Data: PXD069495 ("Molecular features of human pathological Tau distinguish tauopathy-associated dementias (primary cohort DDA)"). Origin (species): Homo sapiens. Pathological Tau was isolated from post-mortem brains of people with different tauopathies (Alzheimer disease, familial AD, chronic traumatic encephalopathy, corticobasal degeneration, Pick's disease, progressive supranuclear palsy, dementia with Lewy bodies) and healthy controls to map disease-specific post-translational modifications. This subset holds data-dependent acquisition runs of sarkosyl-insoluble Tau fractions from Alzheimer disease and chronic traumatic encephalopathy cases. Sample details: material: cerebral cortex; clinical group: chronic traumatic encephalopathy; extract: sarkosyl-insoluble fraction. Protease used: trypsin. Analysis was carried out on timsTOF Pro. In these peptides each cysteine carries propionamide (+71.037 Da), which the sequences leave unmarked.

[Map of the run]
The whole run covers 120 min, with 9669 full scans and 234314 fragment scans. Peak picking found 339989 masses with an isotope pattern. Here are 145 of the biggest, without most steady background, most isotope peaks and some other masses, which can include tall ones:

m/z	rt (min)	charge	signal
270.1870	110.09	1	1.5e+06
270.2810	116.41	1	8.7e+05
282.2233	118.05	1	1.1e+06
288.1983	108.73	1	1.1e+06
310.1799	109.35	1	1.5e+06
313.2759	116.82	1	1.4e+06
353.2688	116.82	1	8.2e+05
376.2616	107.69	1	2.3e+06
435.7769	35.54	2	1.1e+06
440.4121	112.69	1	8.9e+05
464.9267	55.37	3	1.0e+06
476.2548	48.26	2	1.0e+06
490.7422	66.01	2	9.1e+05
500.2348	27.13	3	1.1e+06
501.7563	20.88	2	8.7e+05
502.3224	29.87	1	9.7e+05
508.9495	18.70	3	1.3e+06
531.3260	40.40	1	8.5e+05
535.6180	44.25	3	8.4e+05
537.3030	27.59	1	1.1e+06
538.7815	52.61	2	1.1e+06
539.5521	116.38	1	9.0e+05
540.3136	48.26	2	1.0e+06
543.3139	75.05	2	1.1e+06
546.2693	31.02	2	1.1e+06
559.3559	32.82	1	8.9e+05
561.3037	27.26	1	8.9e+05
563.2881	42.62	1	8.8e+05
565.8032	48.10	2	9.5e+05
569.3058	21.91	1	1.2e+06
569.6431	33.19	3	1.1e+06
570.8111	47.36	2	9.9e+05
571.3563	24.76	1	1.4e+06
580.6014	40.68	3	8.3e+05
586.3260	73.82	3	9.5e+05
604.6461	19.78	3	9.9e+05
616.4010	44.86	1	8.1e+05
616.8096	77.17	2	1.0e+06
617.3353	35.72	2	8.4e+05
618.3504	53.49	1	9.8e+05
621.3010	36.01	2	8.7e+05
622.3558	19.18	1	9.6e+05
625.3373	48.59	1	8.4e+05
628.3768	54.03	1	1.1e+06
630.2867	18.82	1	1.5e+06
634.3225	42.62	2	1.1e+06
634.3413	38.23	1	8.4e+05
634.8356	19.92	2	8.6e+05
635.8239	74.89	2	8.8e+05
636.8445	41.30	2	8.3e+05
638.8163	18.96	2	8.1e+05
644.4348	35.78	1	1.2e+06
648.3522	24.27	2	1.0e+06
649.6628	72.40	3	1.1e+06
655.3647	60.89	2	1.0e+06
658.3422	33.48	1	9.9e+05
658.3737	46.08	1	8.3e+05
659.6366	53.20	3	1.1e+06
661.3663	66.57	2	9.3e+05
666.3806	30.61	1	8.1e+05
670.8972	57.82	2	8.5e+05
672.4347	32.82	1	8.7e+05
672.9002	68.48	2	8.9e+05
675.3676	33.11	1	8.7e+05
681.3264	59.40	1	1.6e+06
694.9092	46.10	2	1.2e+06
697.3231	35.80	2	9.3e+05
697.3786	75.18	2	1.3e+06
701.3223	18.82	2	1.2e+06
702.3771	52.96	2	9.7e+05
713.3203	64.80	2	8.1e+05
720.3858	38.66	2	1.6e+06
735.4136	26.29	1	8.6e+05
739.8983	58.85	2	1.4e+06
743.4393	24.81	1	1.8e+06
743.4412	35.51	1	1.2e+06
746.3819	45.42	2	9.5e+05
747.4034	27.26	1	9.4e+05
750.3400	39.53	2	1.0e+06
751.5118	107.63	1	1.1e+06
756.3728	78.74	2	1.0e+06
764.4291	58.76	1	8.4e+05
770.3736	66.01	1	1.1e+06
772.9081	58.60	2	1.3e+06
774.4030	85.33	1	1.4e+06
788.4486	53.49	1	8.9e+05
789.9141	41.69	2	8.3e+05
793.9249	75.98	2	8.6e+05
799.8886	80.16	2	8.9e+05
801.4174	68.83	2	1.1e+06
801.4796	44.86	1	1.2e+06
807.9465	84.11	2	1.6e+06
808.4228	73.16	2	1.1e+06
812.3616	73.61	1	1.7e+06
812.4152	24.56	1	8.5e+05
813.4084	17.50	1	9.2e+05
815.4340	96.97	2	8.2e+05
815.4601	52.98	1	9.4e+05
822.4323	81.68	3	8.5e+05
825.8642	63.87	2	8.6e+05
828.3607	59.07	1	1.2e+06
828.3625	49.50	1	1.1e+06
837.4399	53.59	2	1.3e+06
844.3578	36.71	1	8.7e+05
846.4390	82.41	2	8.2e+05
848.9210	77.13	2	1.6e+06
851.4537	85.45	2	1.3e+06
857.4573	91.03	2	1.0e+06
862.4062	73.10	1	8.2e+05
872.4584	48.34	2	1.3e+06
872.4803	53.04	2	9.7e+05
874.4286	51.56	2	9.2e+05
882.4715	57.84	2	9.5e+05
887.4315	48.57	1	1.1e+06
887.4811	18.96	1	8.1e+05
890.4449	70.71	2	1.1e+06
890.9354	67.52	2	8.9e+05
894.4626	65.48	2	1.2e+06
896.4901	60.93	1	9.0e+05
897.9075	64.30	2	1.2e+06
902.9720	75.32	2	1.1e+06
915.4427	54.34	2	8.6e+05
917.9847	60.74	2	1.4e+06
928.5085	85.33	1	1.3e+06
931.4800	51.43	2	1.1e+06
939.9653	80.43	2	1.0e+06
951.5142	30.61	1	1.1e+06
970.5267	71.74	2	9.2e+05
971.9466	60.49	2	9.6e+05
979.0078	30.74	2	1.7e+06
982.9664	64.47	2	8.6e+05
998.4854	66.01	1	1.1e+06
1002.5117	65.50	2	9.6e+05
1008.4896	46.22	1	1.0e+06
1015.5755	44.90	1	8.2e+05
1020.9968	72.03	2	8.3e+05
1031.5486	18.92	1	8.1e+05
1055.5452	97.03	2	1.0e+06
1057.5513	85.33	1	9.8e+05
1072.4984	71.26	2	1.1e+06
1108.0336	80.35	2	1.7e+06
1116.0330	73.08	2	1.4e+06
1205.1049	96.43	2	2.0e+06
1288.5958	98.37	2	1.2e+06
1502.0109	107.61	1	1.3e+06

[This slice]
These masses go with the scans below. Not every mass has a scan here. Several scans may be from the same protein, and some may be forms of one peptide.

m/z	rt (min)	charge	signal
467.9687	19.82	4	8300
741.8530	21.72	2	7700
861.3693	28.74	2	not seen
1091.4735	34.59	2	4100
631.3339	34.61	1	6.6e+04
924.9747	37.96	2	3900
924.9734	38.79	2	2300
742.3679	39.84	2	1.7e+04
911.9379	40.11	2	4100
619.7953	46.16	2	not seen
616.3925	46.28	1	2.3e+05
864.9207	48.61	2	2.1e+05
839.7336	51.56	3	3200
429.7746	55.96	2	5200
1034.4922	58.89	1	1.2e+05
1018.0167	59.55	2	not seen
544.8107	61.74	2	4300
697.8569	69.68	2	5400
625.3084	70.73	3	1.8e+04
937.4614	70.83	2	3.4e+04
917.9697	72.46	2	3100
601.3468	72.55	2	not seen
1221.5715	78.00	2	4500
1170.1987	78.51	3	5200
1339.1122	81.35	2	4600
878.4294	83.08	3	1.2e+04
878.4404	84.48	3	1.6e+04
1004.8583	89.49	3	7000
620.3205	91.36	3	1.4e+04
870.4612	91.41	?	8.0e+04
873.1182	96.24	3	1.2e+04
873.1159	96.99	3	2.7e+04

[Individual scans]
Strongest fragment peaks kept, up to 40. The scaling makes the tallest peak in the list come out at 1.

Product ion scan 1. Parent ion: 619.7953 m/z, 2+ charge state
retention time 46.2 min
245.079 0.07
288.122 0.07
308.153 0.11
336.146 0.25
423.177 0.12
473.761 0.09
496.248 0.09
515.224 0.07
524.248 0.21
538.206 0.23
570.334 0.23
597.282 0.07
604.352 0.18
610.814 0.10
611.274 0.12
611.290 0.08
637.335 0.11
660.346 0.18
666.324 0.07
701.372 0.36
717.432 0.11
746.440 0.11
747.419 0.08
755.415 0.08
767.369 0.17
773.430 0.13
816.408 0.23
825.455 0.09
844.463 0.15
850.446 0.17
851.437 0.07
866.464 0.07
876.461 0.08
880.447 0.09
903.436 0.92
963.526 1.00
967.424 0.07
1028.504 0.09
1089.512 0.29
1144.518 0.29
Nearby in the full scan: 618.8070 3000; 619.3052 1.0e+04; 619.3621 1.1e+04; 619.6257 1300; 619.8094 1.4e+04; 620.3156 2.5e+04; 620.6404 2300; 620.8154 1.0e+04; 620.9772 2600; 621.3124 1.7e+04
Fragment assignments: y5 570.334 | y6 701.372 | y7 816.408 | b3 423.177 | b4 538.206 | b8 967.424 | precursor-NH3 2+ 611.274
Top candidate: (fo)-HWADMLANPR (0.40)
From: Synaptotagmin-5 (SYT5, O00445), if the peptide is right

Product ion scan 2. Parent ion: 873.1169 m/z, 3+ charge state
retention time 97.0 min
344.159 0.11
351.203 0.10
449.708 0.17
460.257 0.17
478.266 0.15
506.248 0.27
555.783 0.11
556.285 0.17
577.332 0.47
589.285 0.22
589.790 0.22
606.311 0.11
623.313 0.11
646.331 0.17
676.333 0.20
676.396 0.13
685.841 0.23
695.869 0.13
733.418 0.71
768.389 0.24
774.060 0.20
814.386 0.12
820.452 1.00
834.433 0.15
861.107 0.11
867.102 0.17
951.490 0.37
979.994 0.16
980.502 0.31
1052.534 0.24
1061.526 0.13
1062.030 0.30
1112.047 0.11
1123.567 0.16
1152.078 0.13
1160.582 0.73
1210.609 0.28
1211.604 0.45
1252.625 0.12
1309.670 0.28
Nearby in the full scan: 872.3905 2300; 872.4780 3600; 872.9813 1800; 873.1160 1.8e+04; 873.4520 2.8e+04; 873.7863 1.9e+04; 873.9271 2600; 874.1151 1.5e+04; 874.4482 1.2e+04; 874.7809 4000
Fragment assignments: y5 577.332 | y6 676.396 | y7 733.418 | y8 820.452 | y9 951.490 | y10 1052.534 | y11 1123.567 | y12 1210.609 | y13 1309.670 | y19 2+ 979.994 | y20 2+ 1061.526 | y21 2+ 1112.047 | y22 2+ 1160.582 | y22 3+ 774.060 | y24 2+ 1252.625 | y22-NH3 2+ 1152.078 | b5-H2O 478.266 | b11-H2O 2+ 589.285 | b12-NH3 2+ 646.331 | precursor-H2O 3+ 867.102 | b11-H2O 2+ isotope 589.790 | y19 2+ isotope 980.502 | y20 2+ isotope 1062.030
Top candidate: LT(-h2o)TPTYGDLNHLVSATMSGVTTSLR (0.45); or LTT(-h2o)PTYGDLNHLVSATMSGVTTSLR (0.45)
The doubt is over which residue is modified.
From: Tubulin beta-6 chain (TUBB6, Q9BUF5)

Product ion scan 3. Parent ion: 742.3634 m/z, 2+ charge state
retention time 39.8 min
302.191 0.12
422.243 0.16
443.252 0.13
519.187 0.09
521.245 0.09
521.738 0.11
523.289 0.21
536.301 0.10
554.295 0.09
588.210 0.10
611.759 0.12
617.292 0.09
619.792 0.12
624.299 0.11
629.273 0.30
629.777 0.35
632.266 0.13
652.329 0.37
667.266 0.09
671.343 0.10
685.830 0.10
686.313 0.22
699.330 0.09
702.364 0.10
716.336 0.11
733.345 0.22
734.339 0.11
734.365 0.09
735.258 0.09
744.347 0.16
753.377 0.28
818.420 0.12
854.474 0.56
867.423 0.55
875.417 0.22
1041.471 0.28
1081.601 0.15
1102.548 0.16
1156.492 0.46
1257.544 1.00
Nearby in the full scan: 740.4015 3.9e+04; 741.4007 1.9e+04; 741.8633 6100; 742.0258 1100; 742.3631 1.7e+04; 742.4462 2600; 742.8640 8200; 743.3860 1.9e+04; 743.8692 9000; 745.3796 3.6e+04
Fragment assignments: y3 422.243 | y4 523.289 | y5 652.329 | y6 753.377 | y7 867.423 | y8 1041.471 | y8 2+ 521.245 | y9 1156.492 | y10 1257.544 | y10 2+ 629.273 | b4 443.252 | b5 617.292 | precursor-H2O 2+ 733.345 | internal CNTE 519.187 | y10 2+ isotope 629.777
Top candidate: LLTDCNTETFQK (0.99)
From: Vacuolar protein sorting-associated protein 53 homolog (VPS53, Q5VIR6)

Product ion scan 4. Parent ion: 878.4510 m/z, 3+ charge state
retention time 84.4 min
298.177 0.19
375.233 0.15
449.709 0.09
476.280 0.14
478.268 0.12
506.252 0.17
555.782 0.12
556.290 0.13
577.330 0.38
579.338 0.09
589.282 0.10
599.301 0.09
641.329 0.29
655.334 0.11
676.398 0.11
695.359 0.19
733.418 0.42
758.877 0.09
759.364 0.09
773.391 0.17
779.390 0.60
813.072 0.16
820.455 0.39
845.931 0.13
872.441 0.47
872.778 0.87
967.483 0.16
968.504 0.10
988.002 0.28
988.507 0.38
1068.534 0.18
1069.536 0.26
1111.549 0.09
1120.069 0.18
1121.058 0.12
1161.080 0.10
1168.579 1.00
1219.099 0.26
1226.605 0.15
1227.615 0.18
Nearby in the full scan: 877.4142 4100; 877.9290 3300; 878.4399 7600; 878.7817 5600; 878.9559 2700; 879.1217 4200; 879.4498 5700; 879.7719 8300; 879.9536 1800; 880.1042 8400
Fragment assignments: y3 375.233 | y4 476.280 | y5 577.330 | y6 676.398 | y7 733.418 | y8 820.455 | y9 967.483 | y10 1068.534 | y12 1226.605 | y19 2+ 988.002 | y20 2+ 1069.536 | y21 2+ 1120.069 | y22 2+ 1168.579 | y22 3+ 779.390 | y23 2+ 1219.099 | y23 3+ 813.072 | b3 298.177 | y21-NH3 2+ 1111.549 | b5-H2O 478.268 | b6-H2O 641.329 | b11-H2O 2+ 589.282 | b13-H2O 2+ 695.359 | b22-H2O 2+ 1121.058 | precursor-H2O 3+ 872.441 | precursor-NH3 3+ 872.778 | y19 2+ isotope 988.507 | y12 isotope 1227.615
Top candidate: LT(-h2o)TPTYGDLNHLVSATM(ox)SGVTTSLR (0.70); or LTT(-h2o)PTYGDLNHLVSATM(ox)SGVTTSLR (0.15)
The doubt is over which residue is modified.
From: Tubulin beta-6 chain (TUBB6, Q9BUF5)

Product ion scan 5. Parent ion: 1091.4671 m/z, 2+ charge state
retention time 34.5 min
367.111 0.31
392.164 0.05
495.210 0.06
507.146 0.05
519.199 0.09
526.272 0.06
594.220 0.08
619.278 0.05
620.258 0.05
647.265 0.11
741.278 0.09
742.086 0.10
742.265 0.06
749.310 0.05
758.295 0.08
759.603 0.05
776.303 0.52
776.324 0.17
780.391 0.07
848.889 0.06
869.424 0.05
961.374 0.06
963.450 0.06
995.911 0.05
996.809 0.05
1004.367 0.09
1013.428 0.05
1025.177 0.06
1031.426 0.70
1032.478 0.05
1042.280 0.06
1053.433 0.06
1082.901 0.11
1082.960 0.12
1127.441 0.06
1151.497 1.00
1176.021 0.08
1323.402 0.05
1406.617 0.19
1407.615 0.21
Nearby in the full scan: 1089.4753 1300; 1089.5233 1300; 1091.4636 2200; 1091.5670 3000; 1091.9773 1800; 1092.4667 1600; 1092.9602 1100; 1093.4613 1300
Fragment assignments: y2 367.111 | y5 620.258 | y10 1151.497 | y13 1406.617 | b5 519.199 | b6 647.265 | b7 776.303 | b10 1031.426 | y18-NH3 2+ 995.911 | b7-H2O 758.295 | b10-H2O 1013.428 | b14-H2O 1407.615 | precursor-NH3 2+ 1082.960
Top candidate: SSSQEQEPSAPPEAHGPVCC (0.90)
From: Tectonin beta-propeller repeat-containing protein 1 (TECPR1, Q7Z6L1)

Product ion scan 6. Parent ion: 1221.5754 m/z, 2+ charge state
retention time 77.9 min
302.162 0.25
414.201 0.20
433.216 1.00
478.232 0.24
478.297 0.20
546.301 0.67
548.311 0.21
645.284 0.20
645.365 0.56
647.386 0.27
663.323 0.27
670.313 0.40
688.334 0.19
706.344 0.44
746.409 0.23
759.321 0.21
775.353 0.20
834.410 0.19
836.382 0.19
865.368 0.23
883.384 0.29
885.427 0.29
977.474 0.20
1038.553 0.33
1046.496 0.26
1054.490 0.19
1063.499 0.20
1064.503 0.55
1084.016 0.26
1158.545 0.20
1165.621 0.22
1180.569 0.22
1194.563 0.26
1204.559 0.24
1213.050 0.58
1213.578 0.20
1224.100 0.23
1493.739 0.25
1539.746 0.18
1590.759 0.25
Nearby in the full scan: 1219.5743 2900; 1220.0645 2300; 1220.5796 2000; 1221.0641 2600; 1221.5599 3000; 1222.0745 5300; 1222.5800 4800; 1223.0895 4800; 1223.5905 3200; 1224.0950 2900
Fragment assignments: y4 433.216 | y5 546.301 | y6 645.365 | y7 746.409 | b6 706.344 | b9 1063.499 | y15-NH3 1590.759 | b6-H2O 688.334 | precursor-NH3 2+ 1213.050 | internal NSYI 478.232
Top candidate: ENSYIVEDICSGSDLTVINSGR (0.90)
From: Phospholipid phosphatase-related protein type 4 (PLPPR4, Q7Z2D5)
Apparently also in the isolation window: DNLAQQSFNMEQANYTIQSLK (2+), giving b4 414.201 | b6 670.313 | y10 1165.621 | y13 1539.746

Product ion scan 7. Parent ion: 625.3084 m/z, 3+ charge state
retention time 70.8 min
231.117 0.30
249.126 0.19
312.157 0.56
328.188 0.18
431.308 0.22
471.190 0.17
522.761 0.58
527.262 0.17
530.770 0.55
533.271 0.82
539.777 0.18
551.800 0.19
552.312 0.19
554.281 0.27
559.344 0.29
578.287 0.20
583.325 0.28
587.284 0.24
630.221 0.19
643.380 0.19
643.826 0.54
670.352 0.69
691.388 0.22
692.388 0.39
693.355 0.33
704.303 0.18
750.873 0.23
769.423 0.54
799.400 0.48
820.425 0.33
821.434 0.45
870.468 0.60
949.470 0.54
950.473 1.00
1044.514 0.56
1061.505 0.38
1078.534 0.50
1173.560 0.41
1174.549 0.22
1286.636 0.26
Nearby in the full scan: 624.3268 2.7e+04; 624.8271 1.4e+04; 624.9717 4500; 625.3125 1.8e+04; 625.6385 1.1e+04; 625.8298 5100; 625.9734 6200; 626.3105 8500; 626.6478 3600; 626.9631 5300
Fragment assignments: y5 583.325 | y6 670.352 | y7 769.423 | y8 870.468 | y9 1044.514 | y9 2+ 522.761 | y10 1173.560 | y10 2+ 587.284 | y11 1286.636 | y11 2+ 643.826 | y12 2+ 693.355 | y13 2+ 750.873 | y14 2+ 799.400 | y14 3+ 533.271 | b4-H2O 471.190 | a2 249.126 | internal PDV 312.157 | internal DVL 328.188 | internal PDVLE 554.281
Top candidate: EFPDVLECTVSHAVEK (0.99)
From: Glutamate--cysteine ligase regulatory subunit (GCLM, P48507)

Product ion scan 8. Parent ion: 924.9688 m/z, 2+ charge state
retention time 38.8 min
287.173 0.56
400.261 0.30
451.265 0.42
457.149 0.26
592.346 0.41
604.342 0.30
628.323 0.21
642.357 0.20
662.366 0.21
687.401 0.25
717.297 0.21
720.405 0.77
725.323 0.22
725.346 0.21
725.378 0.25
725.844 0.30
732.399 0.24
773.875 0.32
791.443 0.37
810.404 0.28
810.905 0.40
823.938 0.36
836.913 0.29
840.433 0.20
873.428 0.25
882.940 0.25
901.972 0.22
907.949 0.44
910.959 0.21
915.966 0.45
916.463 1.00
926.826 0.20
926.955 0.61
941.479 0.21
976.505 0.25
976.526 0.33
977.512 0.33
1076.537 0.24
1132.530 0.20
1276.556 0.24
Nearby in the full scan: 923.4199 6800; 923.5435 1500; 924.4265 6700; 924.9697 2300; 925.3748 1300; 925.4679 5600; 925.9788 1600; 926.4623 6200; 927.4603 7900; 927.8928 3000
Fragment assignments: none
Top candidate: none found

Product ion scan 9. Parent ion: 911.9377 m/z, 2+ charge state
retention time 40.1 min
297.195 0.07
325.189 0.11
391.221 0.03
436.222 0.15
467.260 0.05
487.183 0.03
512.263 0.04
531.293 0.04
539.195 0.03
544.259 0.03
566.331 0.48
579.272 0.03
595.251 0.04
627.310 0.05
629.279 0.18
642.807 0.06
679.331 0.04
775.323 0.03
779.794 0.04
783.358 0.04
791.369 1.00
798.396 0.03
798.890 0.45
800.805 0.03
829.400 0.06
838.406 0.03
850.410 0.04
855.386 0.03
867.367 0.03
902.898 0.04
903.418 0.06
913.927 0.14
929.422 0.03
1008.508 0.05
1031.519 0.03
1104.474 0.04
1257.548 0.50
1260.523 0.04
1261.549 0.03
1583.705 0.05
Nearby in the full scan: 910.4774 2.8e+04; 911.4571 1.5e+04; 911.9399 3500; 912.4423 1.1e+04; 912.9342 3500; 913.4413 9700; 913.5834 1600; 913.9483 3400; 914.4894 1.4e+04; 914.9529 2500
Fragment assignments: y9 929.422 | y12 1257.548 | y12 2+ 629.279 | y16 2+ 791.369 | y17 2+ 855.386 | b5 467.260 | b6 566.331 | b10 1008.508 | precursor-NH3 2+ 903.418 | internal PGAV 325.189
Top candidate: IQPGAVPGCNNSMPGGPR (0.90)
From: Phospholipid phosphatase-related protein type 4 (PLPPR4, Q7Z2D5)

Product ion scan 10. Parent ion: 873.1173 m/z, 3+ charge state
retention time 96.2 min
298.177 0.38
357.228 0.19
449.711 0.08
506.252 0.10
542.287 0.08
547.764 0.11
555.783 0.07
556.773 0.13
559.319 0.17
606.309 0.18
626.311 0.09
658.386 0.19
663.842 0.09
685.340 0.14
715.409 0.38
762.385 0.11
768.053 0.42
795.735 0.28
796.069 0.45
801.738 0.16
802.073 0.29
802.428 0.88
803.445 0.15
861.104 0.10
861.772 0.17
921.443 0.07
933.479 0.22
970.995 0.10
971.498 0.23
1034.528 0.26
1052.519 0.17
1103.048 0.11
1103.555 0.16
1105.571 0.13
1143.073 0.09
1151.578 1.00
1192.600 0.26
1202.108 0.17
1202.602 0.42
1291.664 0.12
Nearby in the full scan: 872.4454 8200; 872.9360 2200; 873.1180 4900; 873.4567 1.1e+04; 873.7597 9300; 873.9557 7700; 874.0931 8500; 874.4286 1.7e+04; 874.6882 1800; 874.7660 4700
Fragment assignments: y3 357.228 | y5 559.319 | y6 658.386 | y7 715.409 | y9 933.479 | y10 1034.528 | y11 1105.571 | y12 1192.600 | y13 1291.664 | y19 2+ 970.995 | y20 2+ 1052.519 | y21 2+ 1103.048 | y22 2+ 1151.578 | y22 3+ 768.053 | y23 2+ 1202.108 | y23 3+ 801.738 | b12 2+ 663.842 | y5-NH3 542.287 | y22-NH3 2+ 1143.073 | b3-H2O 298.177 | y23 3+ isotope 802.073 | y21 2+ isotope 1103.555 | y23 2+ isotope 1202.602
Top candidate: LTTPTYGDLNHLVSATMSGVTTS(-h2o)LR (0.40); or LTTPTYGDLNHLVSATMSGVTT(-h2o)SLR (0.25); or LTTPTYGDLNHLVSATMSGVT(-h2o)TSLR (0.20)
The doubt is over which residue is modified.
From: Tubulin beta-6 chain (TUBB6, Q9BUF5)

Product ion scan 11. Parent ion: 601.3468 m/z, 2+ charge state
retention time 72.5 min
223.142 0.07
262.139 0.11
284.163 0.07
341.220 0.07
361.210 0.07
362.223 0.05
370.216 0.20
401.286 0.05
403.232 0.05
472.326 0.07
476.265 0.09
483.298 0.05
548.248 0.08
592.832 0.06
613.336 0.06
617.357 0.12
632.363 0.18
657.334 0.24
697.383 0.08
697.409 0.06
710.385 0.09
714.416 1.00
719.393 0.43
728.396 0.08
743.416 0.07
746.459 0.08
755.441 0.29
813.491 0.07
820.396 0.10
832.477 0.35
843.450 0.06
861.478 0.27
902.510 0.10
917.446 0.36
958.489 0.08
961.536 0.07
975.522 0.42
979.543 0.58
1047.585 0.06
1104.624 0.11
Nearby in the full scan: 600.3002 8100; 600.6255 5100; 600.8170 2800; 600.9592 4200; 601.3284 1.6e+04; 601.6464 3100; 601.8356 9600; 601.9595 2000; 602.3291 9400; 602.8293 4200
Fragment assignments: y3 403.232 | y5 617.357 | y6 714.416 | y7 861.478 | y8 975.522 | b3 341.220 | y6-NH3 697.383 | y8-NH3 958.489 | precursor-NH3 2+ 592.832
Top candidate: LLNFPTIVER (0.99)
From: ATPase GET3 (GET3, O43681)

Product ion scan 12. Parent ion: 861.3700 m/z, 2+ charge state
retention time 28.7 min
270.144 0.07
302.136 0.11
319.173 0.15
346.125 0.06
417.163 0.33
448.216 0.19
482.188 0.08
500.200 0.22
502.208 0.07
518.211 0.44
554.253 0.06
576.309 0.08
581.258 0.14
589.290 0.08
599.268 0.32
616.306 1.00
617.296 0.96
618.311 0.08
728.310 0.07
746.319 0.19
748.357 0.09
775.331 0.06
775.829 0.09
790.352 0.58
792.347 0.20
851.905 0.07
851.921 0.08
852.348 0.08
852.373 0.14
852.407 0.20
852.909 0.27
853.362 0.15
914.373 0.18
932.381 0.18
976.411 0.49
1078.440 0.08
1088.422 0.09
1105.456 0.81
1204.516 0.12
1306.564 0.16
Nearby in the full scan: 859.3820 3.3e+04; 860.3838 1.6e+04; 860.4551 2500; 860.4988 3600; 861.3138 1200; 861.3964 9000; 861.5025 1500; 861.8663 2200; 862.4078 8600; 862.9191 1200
Fragment assignments: y3 319.173 | y4 448.216 | y6 616.306 | y7 790.352 | y9 976.411 | y10 1105.456 | y11 1204.516 | y14 2+ 775.331 | b3 302.136 | b4 417.163 | b5 518.211 | b7 746.319 | b9 932.381 | b5-H2O 500.200 | b6-H2O 599.268 | b7-H2O 728.310 | b9-H2O 914.373 | b10-H2O 1088.422 | precursor-H2O 2+ 852.373 | internal EDT 346.125 | y14 2+ isotope 775.829
Top candidate: TAEDTVEDACPAEGSR (0.99)
From: Tectonin beta-propeller repeat-containing protein 1 (TECPR1, Q7Z6L1)

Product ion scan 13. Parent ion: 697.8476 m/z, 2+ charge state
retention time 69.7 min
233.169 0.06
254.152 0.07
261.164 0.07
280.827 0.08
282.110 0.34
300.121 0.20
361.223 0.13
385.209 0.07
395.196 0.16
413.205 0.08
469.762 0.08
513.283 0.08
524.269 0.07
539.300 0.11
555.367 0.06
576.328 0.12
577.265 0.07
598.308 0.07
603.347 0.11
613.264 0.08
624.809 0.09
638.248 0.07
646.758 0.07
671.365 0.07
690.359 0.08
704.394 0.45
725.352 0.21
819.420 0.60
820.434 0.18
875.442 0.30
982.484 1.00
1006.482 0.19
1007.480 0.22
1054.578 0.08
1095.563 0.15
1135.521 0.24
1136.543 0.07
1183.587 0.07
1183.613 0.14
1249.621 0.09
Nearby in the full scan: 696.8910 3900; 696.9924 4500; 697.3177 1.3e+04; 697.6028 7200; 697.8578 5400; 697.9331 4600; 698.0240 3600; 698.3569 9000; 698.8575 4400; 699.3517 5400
Fragment assignments: y3 361.223 | y5 603.347 | y6 704.394 | y7 819.420 | y8 982.484 | y9 1095.563 | b3 300.121 | b4 413.205 | b3-H2O 282.110 | b4-H2O 395.196 | a4 385.209
Top candidate: DPSIYDTLESVR (0.99)
From: Protein TAMALIN (TAMALIN, Q7Z6J2)

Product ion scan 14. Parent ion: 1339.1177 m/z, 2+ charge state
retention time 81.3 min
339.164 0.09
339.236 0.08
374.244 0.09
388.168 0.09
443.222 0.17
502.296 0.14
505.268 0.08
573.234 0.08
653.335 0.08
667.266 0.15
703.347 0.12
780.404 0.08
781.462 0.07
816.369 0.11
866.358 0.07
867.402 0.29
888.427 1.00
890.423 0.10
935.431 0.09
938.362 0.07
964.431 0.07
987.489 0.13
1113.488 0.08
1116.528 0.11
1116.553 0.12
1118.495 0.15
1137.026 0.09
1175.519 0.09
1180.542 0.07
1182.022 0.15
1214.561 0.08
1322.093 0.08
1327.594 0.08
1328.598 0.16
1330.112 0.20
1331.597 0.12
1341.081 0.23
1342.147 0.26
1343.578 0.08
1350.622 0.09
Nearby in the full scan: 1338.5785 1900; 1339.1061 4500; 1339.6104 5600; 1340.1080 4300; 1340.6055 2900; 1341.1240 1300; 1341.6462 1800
Fragment assignments: y3 374.244 | y4 502.296 | y7 888.427 | y8 987.489 | y9 1116.528 | y11 1350.622 | b4 443.222 | b6 703.347 | b10 1180.542 | b11 1327.594 | precursor-H2O 2+ 1330.112 | internal PYYNE 667.266
Top candidate: NTLNPYYNEAFSFEVPCDQVQK (0.90)
From: Synaptotagmin-5 (SYT5, O00445)

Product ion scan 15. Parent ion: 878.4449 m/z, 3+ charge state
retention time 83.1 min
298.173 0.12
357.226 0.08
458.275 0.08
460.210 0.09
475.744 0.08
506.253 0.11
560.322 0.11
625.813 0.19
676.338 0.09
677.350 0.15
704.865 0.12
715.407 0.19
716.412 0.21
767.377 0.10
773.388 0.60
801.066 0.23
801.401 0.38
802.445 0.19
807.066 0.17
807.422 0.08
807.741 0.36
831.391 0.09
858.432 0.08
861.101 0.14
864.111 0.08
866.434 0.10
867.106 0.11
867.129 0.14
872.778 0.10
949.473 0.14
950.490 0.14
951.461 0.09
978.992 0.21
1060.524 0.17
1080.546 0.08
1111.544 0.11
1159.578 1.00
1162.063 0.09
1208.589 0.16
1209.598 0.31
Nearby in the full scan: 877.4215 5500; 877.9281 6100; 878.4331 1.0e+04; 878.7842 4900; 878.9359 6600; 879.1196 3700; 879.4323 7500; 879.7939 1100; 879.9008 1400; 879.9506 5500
Fragment assignments: y3 357.226 | y4 458.275 | y7 715.407 | y8 802.445 | y9 949.473 | y12 1208.589 | y18 2+ 950.490 | y19 2+ 978.992 | y20 2+ 1060.524 | y22 2+ 1159.578 | y22 3+ 773.388 | y23 3+ 807.066 | b6 677.350 | b3-H2O 298.173 | b8-H2O 831.391 | b13-NH3 2+ 704.865 | b18-NH3 2+ 951.461 | precursor-NH3 3+ 872.778
Top candidate: LTTPTYGDLNHLVSATM(ox)SGVTTS(-h2o)LR (0.30); or LTTPTYGDLNHLVSATM(ox)SGVTT(-h2o)SLR (0.10)
The doubt is over which residue is modified.
From: Tubulin beta-6 chain (TUBB6, Q9BUF5), if the peptide is right

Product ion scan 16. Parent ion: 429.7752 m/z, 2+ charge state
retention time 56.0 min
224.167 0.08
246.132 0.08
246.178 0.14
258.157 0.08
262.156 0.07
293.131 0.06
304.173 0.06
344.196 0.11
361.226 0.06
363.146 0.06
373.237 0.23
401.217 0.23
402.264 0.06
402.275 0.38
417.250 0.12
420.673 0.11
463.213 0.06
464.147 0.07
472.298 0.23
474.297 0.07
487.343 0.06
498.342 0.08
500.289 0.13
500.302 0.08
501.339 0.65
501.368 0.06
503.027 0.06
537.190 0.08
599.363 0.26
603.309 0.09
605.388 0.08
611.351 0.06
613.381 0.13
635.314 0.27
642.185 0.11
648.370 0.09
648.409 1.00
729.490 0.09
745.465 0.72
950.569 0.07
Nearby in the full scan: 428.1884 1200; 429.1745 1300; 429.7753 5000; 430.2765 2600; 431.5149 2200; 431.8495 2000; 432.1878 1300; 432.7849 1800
Fragment assignments: y2 246.178 | y4 402.275 | y5 501.339 | y6 648.409 | y7 745.465 | y7 2+ 373.237 | b6 613.381 | internal PFV 344.196 | internal PFVGV 500.289
Top candidate: IPFVGVVK (0.99)
From: Phosphofurin acidic cluster sorting protein 2 (PACS2, Q86VP3)

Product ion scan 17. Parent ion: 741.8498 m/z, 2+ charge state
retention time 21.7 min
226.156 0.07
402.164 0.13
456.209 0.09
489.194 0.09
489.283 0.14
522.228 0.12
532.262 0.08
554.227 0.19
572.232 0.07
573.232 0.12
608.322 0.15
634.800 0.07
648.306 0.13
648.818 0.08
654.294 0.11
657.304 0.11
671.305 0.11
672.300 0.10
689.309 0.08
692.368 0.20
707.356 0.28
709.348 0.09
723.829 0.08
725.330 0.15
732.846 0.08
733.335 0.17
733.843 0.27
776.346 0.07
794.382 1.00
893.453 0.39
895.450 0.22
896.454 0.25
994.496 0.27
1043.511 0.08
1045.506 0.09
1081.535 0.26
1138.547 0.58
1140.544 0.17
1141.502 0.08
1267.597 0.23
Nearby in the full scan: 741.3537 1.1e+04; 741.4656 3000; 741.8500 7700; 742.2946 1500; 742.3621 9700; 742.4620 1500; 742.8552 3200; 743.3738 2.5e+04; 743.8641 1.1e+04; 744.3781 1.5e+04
Fragment assignments: y6 707.356 | y7 794.382 | y8 893.453 | y9 994.496 | y10 1081.535 | y11 1138.547 | y12 1267.597 | b4 402.164 | b5 489.194 | b7 689.309 | b8 776.346 | y10-H2O 2+ 532.262 | b6-H2O 572.232 | b7-H2O 671.305 | precursor-H2O 2+ 732.846 | precursor-NH3 2+ 733.335 | precursor-NH3 2+ isotope 733.843
Top candidate: NTEGSTVSCTGSIR (0.99)
From: Phospholipid phosphatase-related protein type 4 (PLPPR4, Q7Z2D5)

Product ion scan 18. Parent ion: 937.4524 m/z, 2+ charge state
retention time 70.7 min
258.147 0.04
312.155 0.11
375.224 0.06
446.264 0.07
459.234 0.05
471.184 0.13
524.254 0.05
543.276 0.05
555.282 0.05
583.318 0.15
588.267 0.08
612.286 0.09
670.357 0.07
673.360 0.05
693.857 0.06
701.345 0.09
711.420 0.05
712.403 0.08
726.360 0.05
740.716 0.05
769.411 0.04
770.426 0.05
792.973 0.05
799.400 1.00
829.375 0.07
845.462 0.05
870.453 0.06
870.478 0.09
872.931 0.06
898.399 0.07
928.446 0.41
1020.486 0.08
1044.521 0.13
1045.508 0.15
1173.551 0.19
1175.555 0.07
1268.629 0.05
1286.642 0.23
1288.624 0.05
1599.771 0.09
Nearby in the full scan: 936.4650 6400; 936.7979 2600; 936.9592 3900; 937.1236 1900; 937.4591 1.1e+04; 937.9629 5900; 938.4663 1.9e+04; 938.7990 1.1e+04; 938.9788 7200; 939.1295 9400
The same neutral mass as scan 7, at another charge and at about the same time. Recurring here: that scan's y5, y6, y7, y8, y9, y10, y11 and y14 2+.
Fragment assignments: y3 375.224 | y4 446.264 | y5 583.318 | y6 670.357 | y7 769.411 | y8 870.478 | y9 1044.521 | y10 1173.551 | y11 1286.642 | y14 2+ 799.400 | y15 2+ 872.931 | b5 588.267 | b6 701.345 | y2-H2O 258.147 | y11-H2O 1268.629 | b4-H2O 471.184 | a6 673.360 | precursor-H2O 2+ 928.446 | internal PDV 312.155
Top candidate: EFPDVLECTVSHAVEK (0.99)
From: Glutamate--cysteine ligase regulatory subunit (GCLM, P48507)

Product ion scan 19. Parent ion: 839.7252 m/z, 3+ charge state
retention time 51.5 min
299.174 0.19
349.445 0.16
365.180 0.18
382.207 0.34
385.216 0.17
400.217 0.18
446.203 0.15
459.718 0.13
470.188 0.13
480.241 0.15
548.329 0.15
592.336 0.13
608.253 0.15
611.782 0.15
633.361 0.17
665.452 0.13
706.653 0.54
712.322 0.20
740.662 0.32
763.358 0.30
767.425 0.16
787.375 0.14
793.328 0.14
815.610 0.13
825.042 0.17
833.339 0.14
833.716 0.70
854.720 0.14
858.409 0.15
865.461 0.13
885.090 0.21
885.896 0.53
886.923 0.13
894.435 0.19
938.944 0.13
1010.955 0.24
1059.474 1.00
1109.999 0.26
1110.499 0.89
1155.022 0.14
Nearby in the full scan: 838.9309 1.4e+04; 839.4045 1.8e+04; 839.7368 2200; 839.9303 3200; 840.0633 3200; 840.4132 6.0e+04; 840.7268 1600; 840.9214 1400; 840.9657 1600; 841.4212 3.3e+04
Fragment assignments: y6 763.358 | y15 2+ 885.896 | y17 2+ 1010.955 | y18 2+ 1059.474 | y19 2+ 1109.999 | b3 299.174 | b4 400.217 | y9-H2O 1110.499 | b4-H2O 382.207 | b5-NH3 480.241 | precursor-H2O 3+ 833.716 | internal YPQG 446.203
Top candidate: QGITPSYPQGSSWEHVSNNVCR (0.60)
From: Tectonin beta-propeller repeat-containing protein 1 (TECPR1, Q7Z6L1), if the peptide is right

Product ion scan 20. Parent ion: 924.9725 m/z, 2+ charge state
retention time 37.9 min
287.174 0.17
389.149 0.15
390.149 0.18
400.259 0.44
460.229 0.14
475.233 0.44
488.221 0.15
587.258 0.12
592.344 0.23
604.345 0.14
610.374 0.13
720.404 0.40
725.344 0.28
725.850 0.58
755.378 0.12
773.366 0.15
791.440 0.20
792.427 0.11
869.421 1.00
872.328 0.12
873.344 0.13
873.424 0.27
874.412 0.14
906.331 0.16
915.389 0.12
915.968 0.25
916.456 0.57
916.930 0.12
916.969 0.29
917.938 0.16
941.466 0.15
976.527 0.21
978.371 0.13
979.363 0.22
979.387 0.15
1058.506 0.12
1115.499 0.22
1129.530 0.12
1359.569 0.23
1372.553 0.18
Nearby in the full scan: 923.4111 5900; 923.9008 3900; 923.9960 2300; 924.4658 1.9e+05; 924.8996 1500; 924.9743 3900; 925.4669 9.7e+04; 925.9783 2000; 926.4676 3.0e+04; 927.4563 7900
Fragment assignments: none
Top candidate: unassigned

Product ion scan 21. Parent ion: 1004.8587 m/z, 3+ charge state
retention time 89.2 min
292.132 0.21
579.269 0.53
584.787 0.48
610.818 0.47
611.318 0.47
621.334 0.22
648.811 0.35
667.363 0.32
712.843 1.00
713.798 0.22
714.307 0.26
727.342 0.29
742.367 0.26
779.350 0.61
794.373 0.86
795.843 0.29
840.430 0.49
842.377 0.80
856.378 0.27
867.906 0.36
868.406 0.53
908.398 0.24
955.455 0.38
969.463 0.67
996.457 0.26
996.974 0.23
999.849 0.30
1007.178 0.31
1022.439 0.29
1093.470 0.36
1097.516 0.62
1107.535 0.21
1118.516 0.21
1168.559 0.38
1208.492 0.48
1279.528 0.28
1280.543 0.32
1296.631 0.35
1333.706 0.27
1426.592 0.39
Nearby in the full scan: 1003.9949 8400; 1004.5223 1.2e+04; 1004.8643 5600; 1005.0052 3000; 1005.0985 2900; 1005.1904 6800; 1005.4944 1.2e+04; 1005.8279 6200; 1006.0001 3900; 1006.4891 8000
Fragment assignments: none
Top candidate: none found

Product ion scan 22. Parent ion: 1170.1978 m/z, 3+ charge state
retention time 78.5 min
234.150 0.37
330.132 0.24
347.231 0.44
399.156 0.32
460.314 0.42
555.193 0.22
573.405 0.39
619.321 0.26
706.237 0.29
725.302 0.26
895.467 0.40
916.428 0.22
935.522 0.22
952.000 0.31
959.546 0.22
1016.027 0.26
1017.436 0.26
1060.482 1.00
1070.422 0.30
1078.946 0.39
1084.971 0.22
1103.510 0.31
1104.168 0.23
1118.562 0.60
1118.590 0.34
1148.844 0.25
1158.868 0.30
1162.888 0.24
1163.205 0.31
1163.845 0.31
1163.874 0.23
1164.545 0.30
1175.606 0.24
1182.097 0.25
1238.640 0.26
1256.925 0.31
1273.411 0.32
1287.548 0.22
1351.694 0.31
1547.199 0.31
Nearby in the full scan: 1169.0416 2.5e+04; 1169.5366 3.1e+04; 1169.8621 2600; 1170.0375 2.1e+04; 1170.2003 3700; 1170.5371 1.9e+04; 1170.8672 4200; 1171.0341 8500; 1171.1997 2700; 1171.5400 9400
Fragment assignments: y3 347.231 | y4 460.314 | y5 573.405 | y9 935.522 | y13 2+ 619.321 | y15 1351.694 | y19 2+ 895.467 | y20 2+ 952.000 | y21 2+ 1016.027 | y24 2+ 1182.097 | y25 2+ 1238.640 | b23 2+ 1287.548 | precursor-NH3 3+ 1164.545
Top candidate: ECEHCDCLQGFQLTHSLGGGTGSGM(ox)GTLLISK (0.90)
From: Tubulin beta-6 chain (TUBB6, Q9BUF5)

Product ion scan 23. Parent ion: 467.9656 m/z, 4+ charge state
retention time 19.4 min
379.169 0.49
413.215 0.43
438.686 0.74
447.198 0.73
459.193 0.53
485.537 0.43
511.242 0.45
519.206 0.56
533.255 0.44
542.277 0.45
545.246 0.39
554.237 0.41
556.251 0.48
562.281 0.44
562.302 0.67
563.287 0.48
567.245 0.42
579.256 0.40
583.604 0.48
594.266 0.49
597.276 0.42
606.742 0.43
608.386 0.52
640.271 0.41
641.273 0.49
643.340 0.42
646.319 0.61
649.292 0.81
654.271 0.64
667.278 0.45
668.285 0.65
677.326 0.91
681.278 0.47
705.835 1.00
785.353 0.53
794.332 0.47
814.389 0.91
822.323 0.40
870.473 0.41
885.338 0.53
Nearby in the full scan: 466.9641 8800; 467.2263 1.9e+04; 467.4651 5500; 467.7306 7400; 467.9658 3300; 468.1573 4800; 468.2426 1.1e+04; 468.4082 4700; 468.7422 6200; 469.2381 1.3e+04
Fragment assignments: y4 562.302 | y5 677.326 | y6 814.389 | b11 2+ 654.271
Top candidate: CPSTHSEELHDCIQK (0.90)
From: Glutamate--cysteine ligase regulatory subunit (GCLM, P48507)

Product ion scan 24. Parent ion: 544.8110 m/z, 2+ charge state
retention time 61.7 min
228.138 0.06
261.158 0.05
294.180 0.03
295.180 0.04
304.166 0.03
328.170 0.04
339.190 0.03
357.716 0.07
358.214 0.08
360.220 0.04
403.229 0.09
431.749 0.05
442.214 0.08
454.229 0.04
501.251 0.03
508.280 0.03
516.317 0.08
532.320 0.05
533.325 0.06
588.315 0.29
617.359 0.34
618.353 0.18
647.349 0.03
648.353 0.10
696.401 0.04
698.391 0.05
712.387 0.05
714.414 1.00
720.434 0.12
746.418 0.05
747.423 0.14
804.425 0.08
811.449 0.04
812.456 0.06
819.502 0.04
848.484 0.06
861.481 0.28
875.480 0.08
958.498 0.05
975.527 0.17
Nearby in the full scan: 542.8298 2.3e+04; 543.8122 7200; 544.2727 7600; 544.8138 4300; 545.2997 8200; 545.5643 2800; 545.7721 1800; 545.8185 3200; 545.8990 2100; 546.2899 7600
Relative to scan 11, this peptide measures about 113.07 Da lighter. The peaks in common include that scan's y3, y5, y6, y7 and y8.
Fragment assignments: y2 304.166 | y3 403.229 | y4 516.317 | y5 617.359 | y6 714.414 | y6 2+ 357.716 | y7 861.481 | y8 975.527 | b2 228.138 | y6-H2O 696.401 | y8-NH3 958.498
Top candidate: LNFPTIVER (0.99)
From: ATPase GET3 (GET3, O43681)

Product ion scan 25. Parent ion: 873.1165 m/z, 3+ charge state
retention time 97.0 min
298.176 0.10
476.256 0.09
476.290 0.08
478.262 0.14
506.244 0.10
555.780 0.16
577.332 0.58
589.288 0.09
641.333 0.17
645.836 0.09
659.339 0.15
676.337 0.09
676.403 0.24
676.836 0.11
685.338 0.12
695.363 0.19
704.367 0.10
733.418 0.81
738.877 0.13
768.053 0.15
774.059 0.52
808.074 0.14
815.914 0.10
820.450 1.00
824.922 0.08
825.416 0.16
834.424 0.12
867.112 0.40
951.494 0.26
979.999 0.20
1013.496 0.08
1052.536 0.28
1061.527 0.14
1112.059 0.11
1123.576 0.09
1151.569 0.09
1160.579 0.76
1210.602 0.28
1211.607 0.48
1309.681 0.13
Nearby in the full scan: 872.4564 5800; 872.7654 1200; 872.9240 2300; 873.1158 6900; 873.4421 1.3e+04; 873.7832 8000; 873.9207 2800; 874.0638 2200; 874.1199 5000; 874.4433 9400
Fragment assignments: y4 476.290 | y5 577.332 | y6 676.403 | y7 733.418 | y8 820.450 | y9 951.494 | y9 2+ 476.256 | y10 1052.536 | y11 1123.576 | y12 1210.602 | y13 1309.681 | y19 2+ 979.999 | y20 2+ 1061.527 | y21 2+ 1112.059 | y22 2+ 1160.579 | y22 3+ 774.059 | b3 298.176 | b6 659.339 | b13 2+ 704.367 | y22-H2O 2+ 1151.569 | b5-H2O 478.262 | b6-H2O 641.333 | b11-H2O 2+ 589.288 | b12-H2O 2+ 645.836 | b13-H2O 2+ 695.363 | b14-H2O 2+ 738.877 | b16-H2O 2+ 824.922 | b16-NH3 2+ 825.416 | precursor-H2O 3+ 867.112
Top candidate: LT(-h2o)TPTYGDLNHLVSATMSGVTTSLR (0.45); or LTT(-h2o)PTYGDLNHLVSATMSGVTTSLR (0.45)
The doubt is over which residue is modified.
From: Tubulin beta-6 chain (TUBB6, Q9BUF5)

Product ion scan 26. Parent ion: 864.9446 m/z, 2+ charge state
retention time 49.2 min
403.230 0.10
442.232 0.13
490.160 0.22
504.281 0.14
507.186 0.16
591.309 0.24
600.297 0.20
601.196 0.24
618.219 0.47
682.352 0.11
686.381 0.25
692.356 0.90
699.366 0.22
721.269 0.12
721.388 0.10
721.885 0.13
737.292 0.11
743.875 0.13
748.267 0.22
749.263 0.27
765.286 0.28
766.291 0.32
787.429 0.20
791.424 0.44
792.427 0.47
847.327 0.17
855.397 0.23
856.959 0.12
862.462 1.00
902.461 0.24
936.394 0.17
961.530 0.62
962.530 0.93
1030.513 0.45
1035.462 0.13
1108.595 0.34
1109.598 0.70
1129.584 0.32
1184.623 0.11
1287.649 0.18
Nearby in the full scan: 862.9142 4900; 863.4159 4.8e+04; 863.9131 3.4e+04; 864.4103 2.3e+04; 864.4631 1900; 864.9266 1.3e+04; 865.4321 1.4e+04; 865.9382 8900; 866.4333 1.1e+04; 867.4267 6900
Fragment assignments: y6 686.381 | y7 787.429 | y8 902.461 | y9 1030.513 | y10 1129.584 | y12 1287.649 | y14 2+ 743.875 | b4 442.232 | b6 600.297 | b7 699.366
Top candidate: LEAQSAVQDTPDIVSR (0.90)
From: Phosphofurin acidic cluster sorting protein 2 (PACS2, Q86VP3)

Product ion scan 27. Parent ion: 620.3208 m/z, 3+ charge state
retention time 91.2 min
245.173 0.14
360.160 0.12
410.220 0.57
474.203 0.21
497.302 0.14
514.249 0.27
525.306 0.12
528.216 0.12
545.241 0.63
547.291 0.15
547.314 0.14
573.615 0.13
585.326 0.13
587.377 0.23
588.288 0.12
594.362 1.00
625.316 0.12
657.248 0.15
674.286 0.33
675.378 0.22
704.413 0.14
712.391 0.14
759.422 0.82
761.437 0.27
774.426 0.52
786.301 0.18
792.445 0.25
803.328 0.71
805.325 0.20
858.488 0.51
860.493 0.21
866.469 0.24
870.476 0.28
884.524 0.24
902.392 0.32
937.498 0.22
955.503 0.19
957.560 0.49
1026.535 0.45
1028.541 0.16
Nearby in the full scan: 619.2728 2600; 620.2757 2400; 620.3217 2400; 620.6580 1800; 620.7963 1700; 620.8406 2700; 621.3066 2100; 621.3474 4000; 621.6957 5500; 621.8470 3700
Fragment assignments: y5 587.377 | y7 759.422 | y8 858.488 | y9 957.560 | b3 360.160 | b4 474.203 | b5 545.241 | b6 674.286 | b7 803.328 | b8 902.392 | b5-NH3 528.216 | b6-NH3 657.248 | b7-NH3 786.301
Top candidate: (fo)-MSINAEEVVVGDLVEVK (0.75); or MS(fo)INAEEVVVGDLVEVK (0.10)
The doubt is over which residue is modified.
From: Sodium/potassium-transporting ATPase subunit alpha-1 (ATP1A1, P05023)

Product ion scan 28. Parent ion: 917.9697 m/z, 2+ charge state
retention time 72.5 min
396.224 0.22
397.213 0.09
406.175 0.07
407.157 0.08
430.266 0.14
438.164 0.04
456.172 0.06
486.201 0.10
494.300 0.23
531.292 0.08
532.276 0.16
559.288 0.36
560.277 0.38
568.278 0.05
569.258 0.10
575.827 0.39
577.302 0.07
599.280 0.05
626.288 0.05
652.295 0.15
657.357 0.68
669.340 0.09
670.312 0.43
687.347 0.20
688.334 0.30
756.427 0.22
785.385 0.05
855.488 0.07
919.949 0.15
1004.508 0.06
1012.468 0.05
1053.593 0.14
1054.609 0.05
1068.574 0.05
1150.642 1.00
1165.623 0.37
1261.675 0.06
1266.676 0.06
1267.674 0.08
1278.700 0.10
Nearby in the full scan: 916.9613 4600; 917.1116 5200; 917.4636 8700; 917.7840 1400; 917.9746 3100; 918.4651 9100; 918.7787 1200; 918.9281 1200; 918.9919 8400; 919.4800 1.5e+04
Fragment assignments: y9 1068.574 | y10 1165.623 | y11 1266.676 | b5 456.172 | b6 569.258 | b7 670.312 | b5-H2O 438.164 | b7-H2O 652.295 | y11 isotope 1267.674
Top candidate: DGPN(deam)ALTPPPTTPEWIK (0.85)
From: Sodium/potassium-transporting ATPase subunit alpha-1 (ATP1A1, P05023)

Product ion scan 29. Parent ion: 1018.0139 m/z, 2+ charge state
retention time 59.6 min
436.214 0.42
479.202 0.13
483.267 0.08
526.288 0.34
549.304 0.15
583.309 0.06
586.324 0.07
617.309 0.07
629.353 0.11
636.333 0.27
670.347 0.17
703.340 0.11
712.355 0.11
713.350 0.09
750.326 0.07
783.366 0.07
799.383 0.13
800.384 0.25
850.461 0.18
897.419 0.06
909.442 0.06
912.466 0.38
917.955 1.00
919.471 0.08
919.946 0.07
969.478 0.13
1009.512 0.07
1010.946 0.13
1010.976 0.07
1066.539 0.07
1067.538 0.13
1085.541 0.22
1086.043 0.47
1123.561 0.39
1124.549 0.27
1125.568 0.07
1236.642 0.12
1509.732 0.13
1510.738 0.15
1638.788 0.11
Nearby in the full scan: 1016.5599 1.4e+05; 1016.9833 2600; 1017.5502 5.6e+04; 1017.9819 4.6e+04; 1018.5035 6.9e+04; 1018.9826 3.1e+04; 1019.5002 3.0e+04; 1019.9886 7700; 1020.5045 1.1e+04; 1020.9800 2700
Fragment assignments: y4 436.214 | y5 549.304 | y6 636.333 | y8 850.461 | y10 1066.539 | y11 1123.561 | y12 1236.642 | y15 1509.732 | y16 1638.788 | y18 2+ 917.955 | b5 526.288 | b6 583.309 | b7 670.347 | b8 799.383 | b9 912.466 | b10 969.478 | y18-NH3 2+ 909.442 | precursor-NH3 2+ 1009.512 | y15 isotope 1510.738
Top candidate: VTPVEGSEIGSETLSISSSR (0.99)
From: Phospholipid phosphatase-related protein type 4 (PLPPR4, Q7Z2D5)

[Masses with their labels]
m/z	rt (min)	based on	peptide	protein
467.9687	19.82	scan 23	CPSTHSEELHDCIQK	GCLM
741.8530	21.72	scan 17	NTEGSTVSCTGSIR	PLPPR4
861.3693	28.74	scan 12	TAEDTVEDACPAEGSR	TECPR1
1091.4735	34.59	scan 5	SSSQEQEPSAPPEAHGPVCC	TECPR1
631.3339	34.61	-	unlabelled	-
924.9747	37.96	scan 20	unlabelled	-
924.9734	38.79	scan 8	unlabelled	-
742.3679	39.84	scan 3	LLTDCNTETFQK	VPS53
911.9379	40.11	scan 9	IQPGAVPGCNNSMPGGPR	PLPPR4
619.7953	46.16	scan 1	(fo)-HWADMLANPR (only a guess)	SYT5, if the peptide is right
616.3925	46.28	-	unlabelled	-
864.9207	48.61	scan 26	LEAQSAVQDTPDIVSR	PACS2
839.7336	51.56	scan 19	QGITPSYPQGSSWEHVSNNVCR (uncertain)	TECPR1, if the peptide is right
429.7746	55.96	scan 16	IPFVGVVK	PACS2
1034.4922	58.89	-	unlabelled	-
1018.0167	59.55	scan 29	VTPVEGSEIGSETLSISSSR	PLPPR4
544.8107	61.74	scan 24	LNFPTIVER	GET3
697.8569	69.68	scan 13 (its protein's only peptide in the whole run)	DPSIYDTLESVR	TAMALIN (rests on one peptide)
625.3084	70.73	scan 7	EFPDVLECTVSHAVEK	GCLM
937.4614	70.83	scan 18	EFPDVLECTVSHAVEK	GCLM
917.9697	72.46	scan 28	DGPN(deam)ALTPPPTTPEWIK	ATP1A1
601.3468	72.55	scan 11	LLNFPTIVER	GET3
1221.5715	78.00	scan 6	ENSYIVEDICSGSDLTVINSGR	PLPPR4
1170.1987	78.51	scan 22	ECEHCDCLQGFQLTHSLGGGTGSGM(ox)GTLLISK	TUBB6
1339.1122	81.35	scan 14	NTLNPYYNEAFSFEVPCDQVQK	SYT5
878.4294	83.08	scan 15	LTTPTYGDLNHLVSATM(ox)SGVTTS(-h2o)LR (only a guess)	TUBB6, if the peptide is right
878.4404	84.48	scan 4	LT(-h2o)TPTYGDLNHLVSATM(ox)SGVTTSLR (site uncertain)	TUBB6
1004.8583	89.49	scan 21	unlabelled	-
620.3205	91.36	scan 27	(fo)-MSINAEEVVVGDLVEVK (site uncertain)	ATP1A1
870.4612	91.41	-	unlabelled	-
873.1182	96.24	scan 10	LTTPTYGDLNHLVSATMSGVTTS(-h2o)LR (site uncertain)	TUBB6
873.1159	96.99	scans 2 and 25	LT(-h2o)TPTYGDLNHLVSATMSGVTTSLR (site uncertain)	TUBB6

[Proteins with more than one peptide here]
- Scans 2, 4, 10, 22 and 25: 2 peptides of Tubulin beta-6 chain (TUBB6, Q9BUF5). These scans cover residues 123-154 and 217-241 of its 446 residues. Scan 15 may belong here too.
- Scans 5 and 12: 2 peptides of Tectonin beta-propeller repeat-containing protein 1 (TECPR1, Q7Z6L1). These scans cover residues 453-468 and 1146-1165 of its 1165 residues. Scan 19 may belong here too.
- Scans 6, 9, 17 and 29: 4 peptides of Phospholipid phosphatase-related protein type 4 (PLPPR4, Q7Z2D5). These scans cover residues 224-245, 504-521, 595-608 and 705-724 of its 763 residues.
- Scans 7, 18 and 23: 2 peptides of Glutamate--cysteine ligase regulatory subunit (GCLM, P48507). These scans cover residues 35-49 and 65-80 of its 274 residues.
- Scans 11 and 24: 2 peptides of ATPase GET3 (GET3, O43681). These scans cover residues 176-185 of its 348 residues.
- Scans 16 and 26: 2 peptides of Phosphofurin acidic cluster sorting protein 2 (PACS2, Q86VP3). These scans cover residues 621-636 and 673-680 of its 889 residues.
- Scans 27 and 28: 2 peptides of Sodium/potassium-transporting ATPase subunit alpha-1 (ATP1A1, P05023). These scans cover residues 75-91 and 178-194 of its 1023 residues.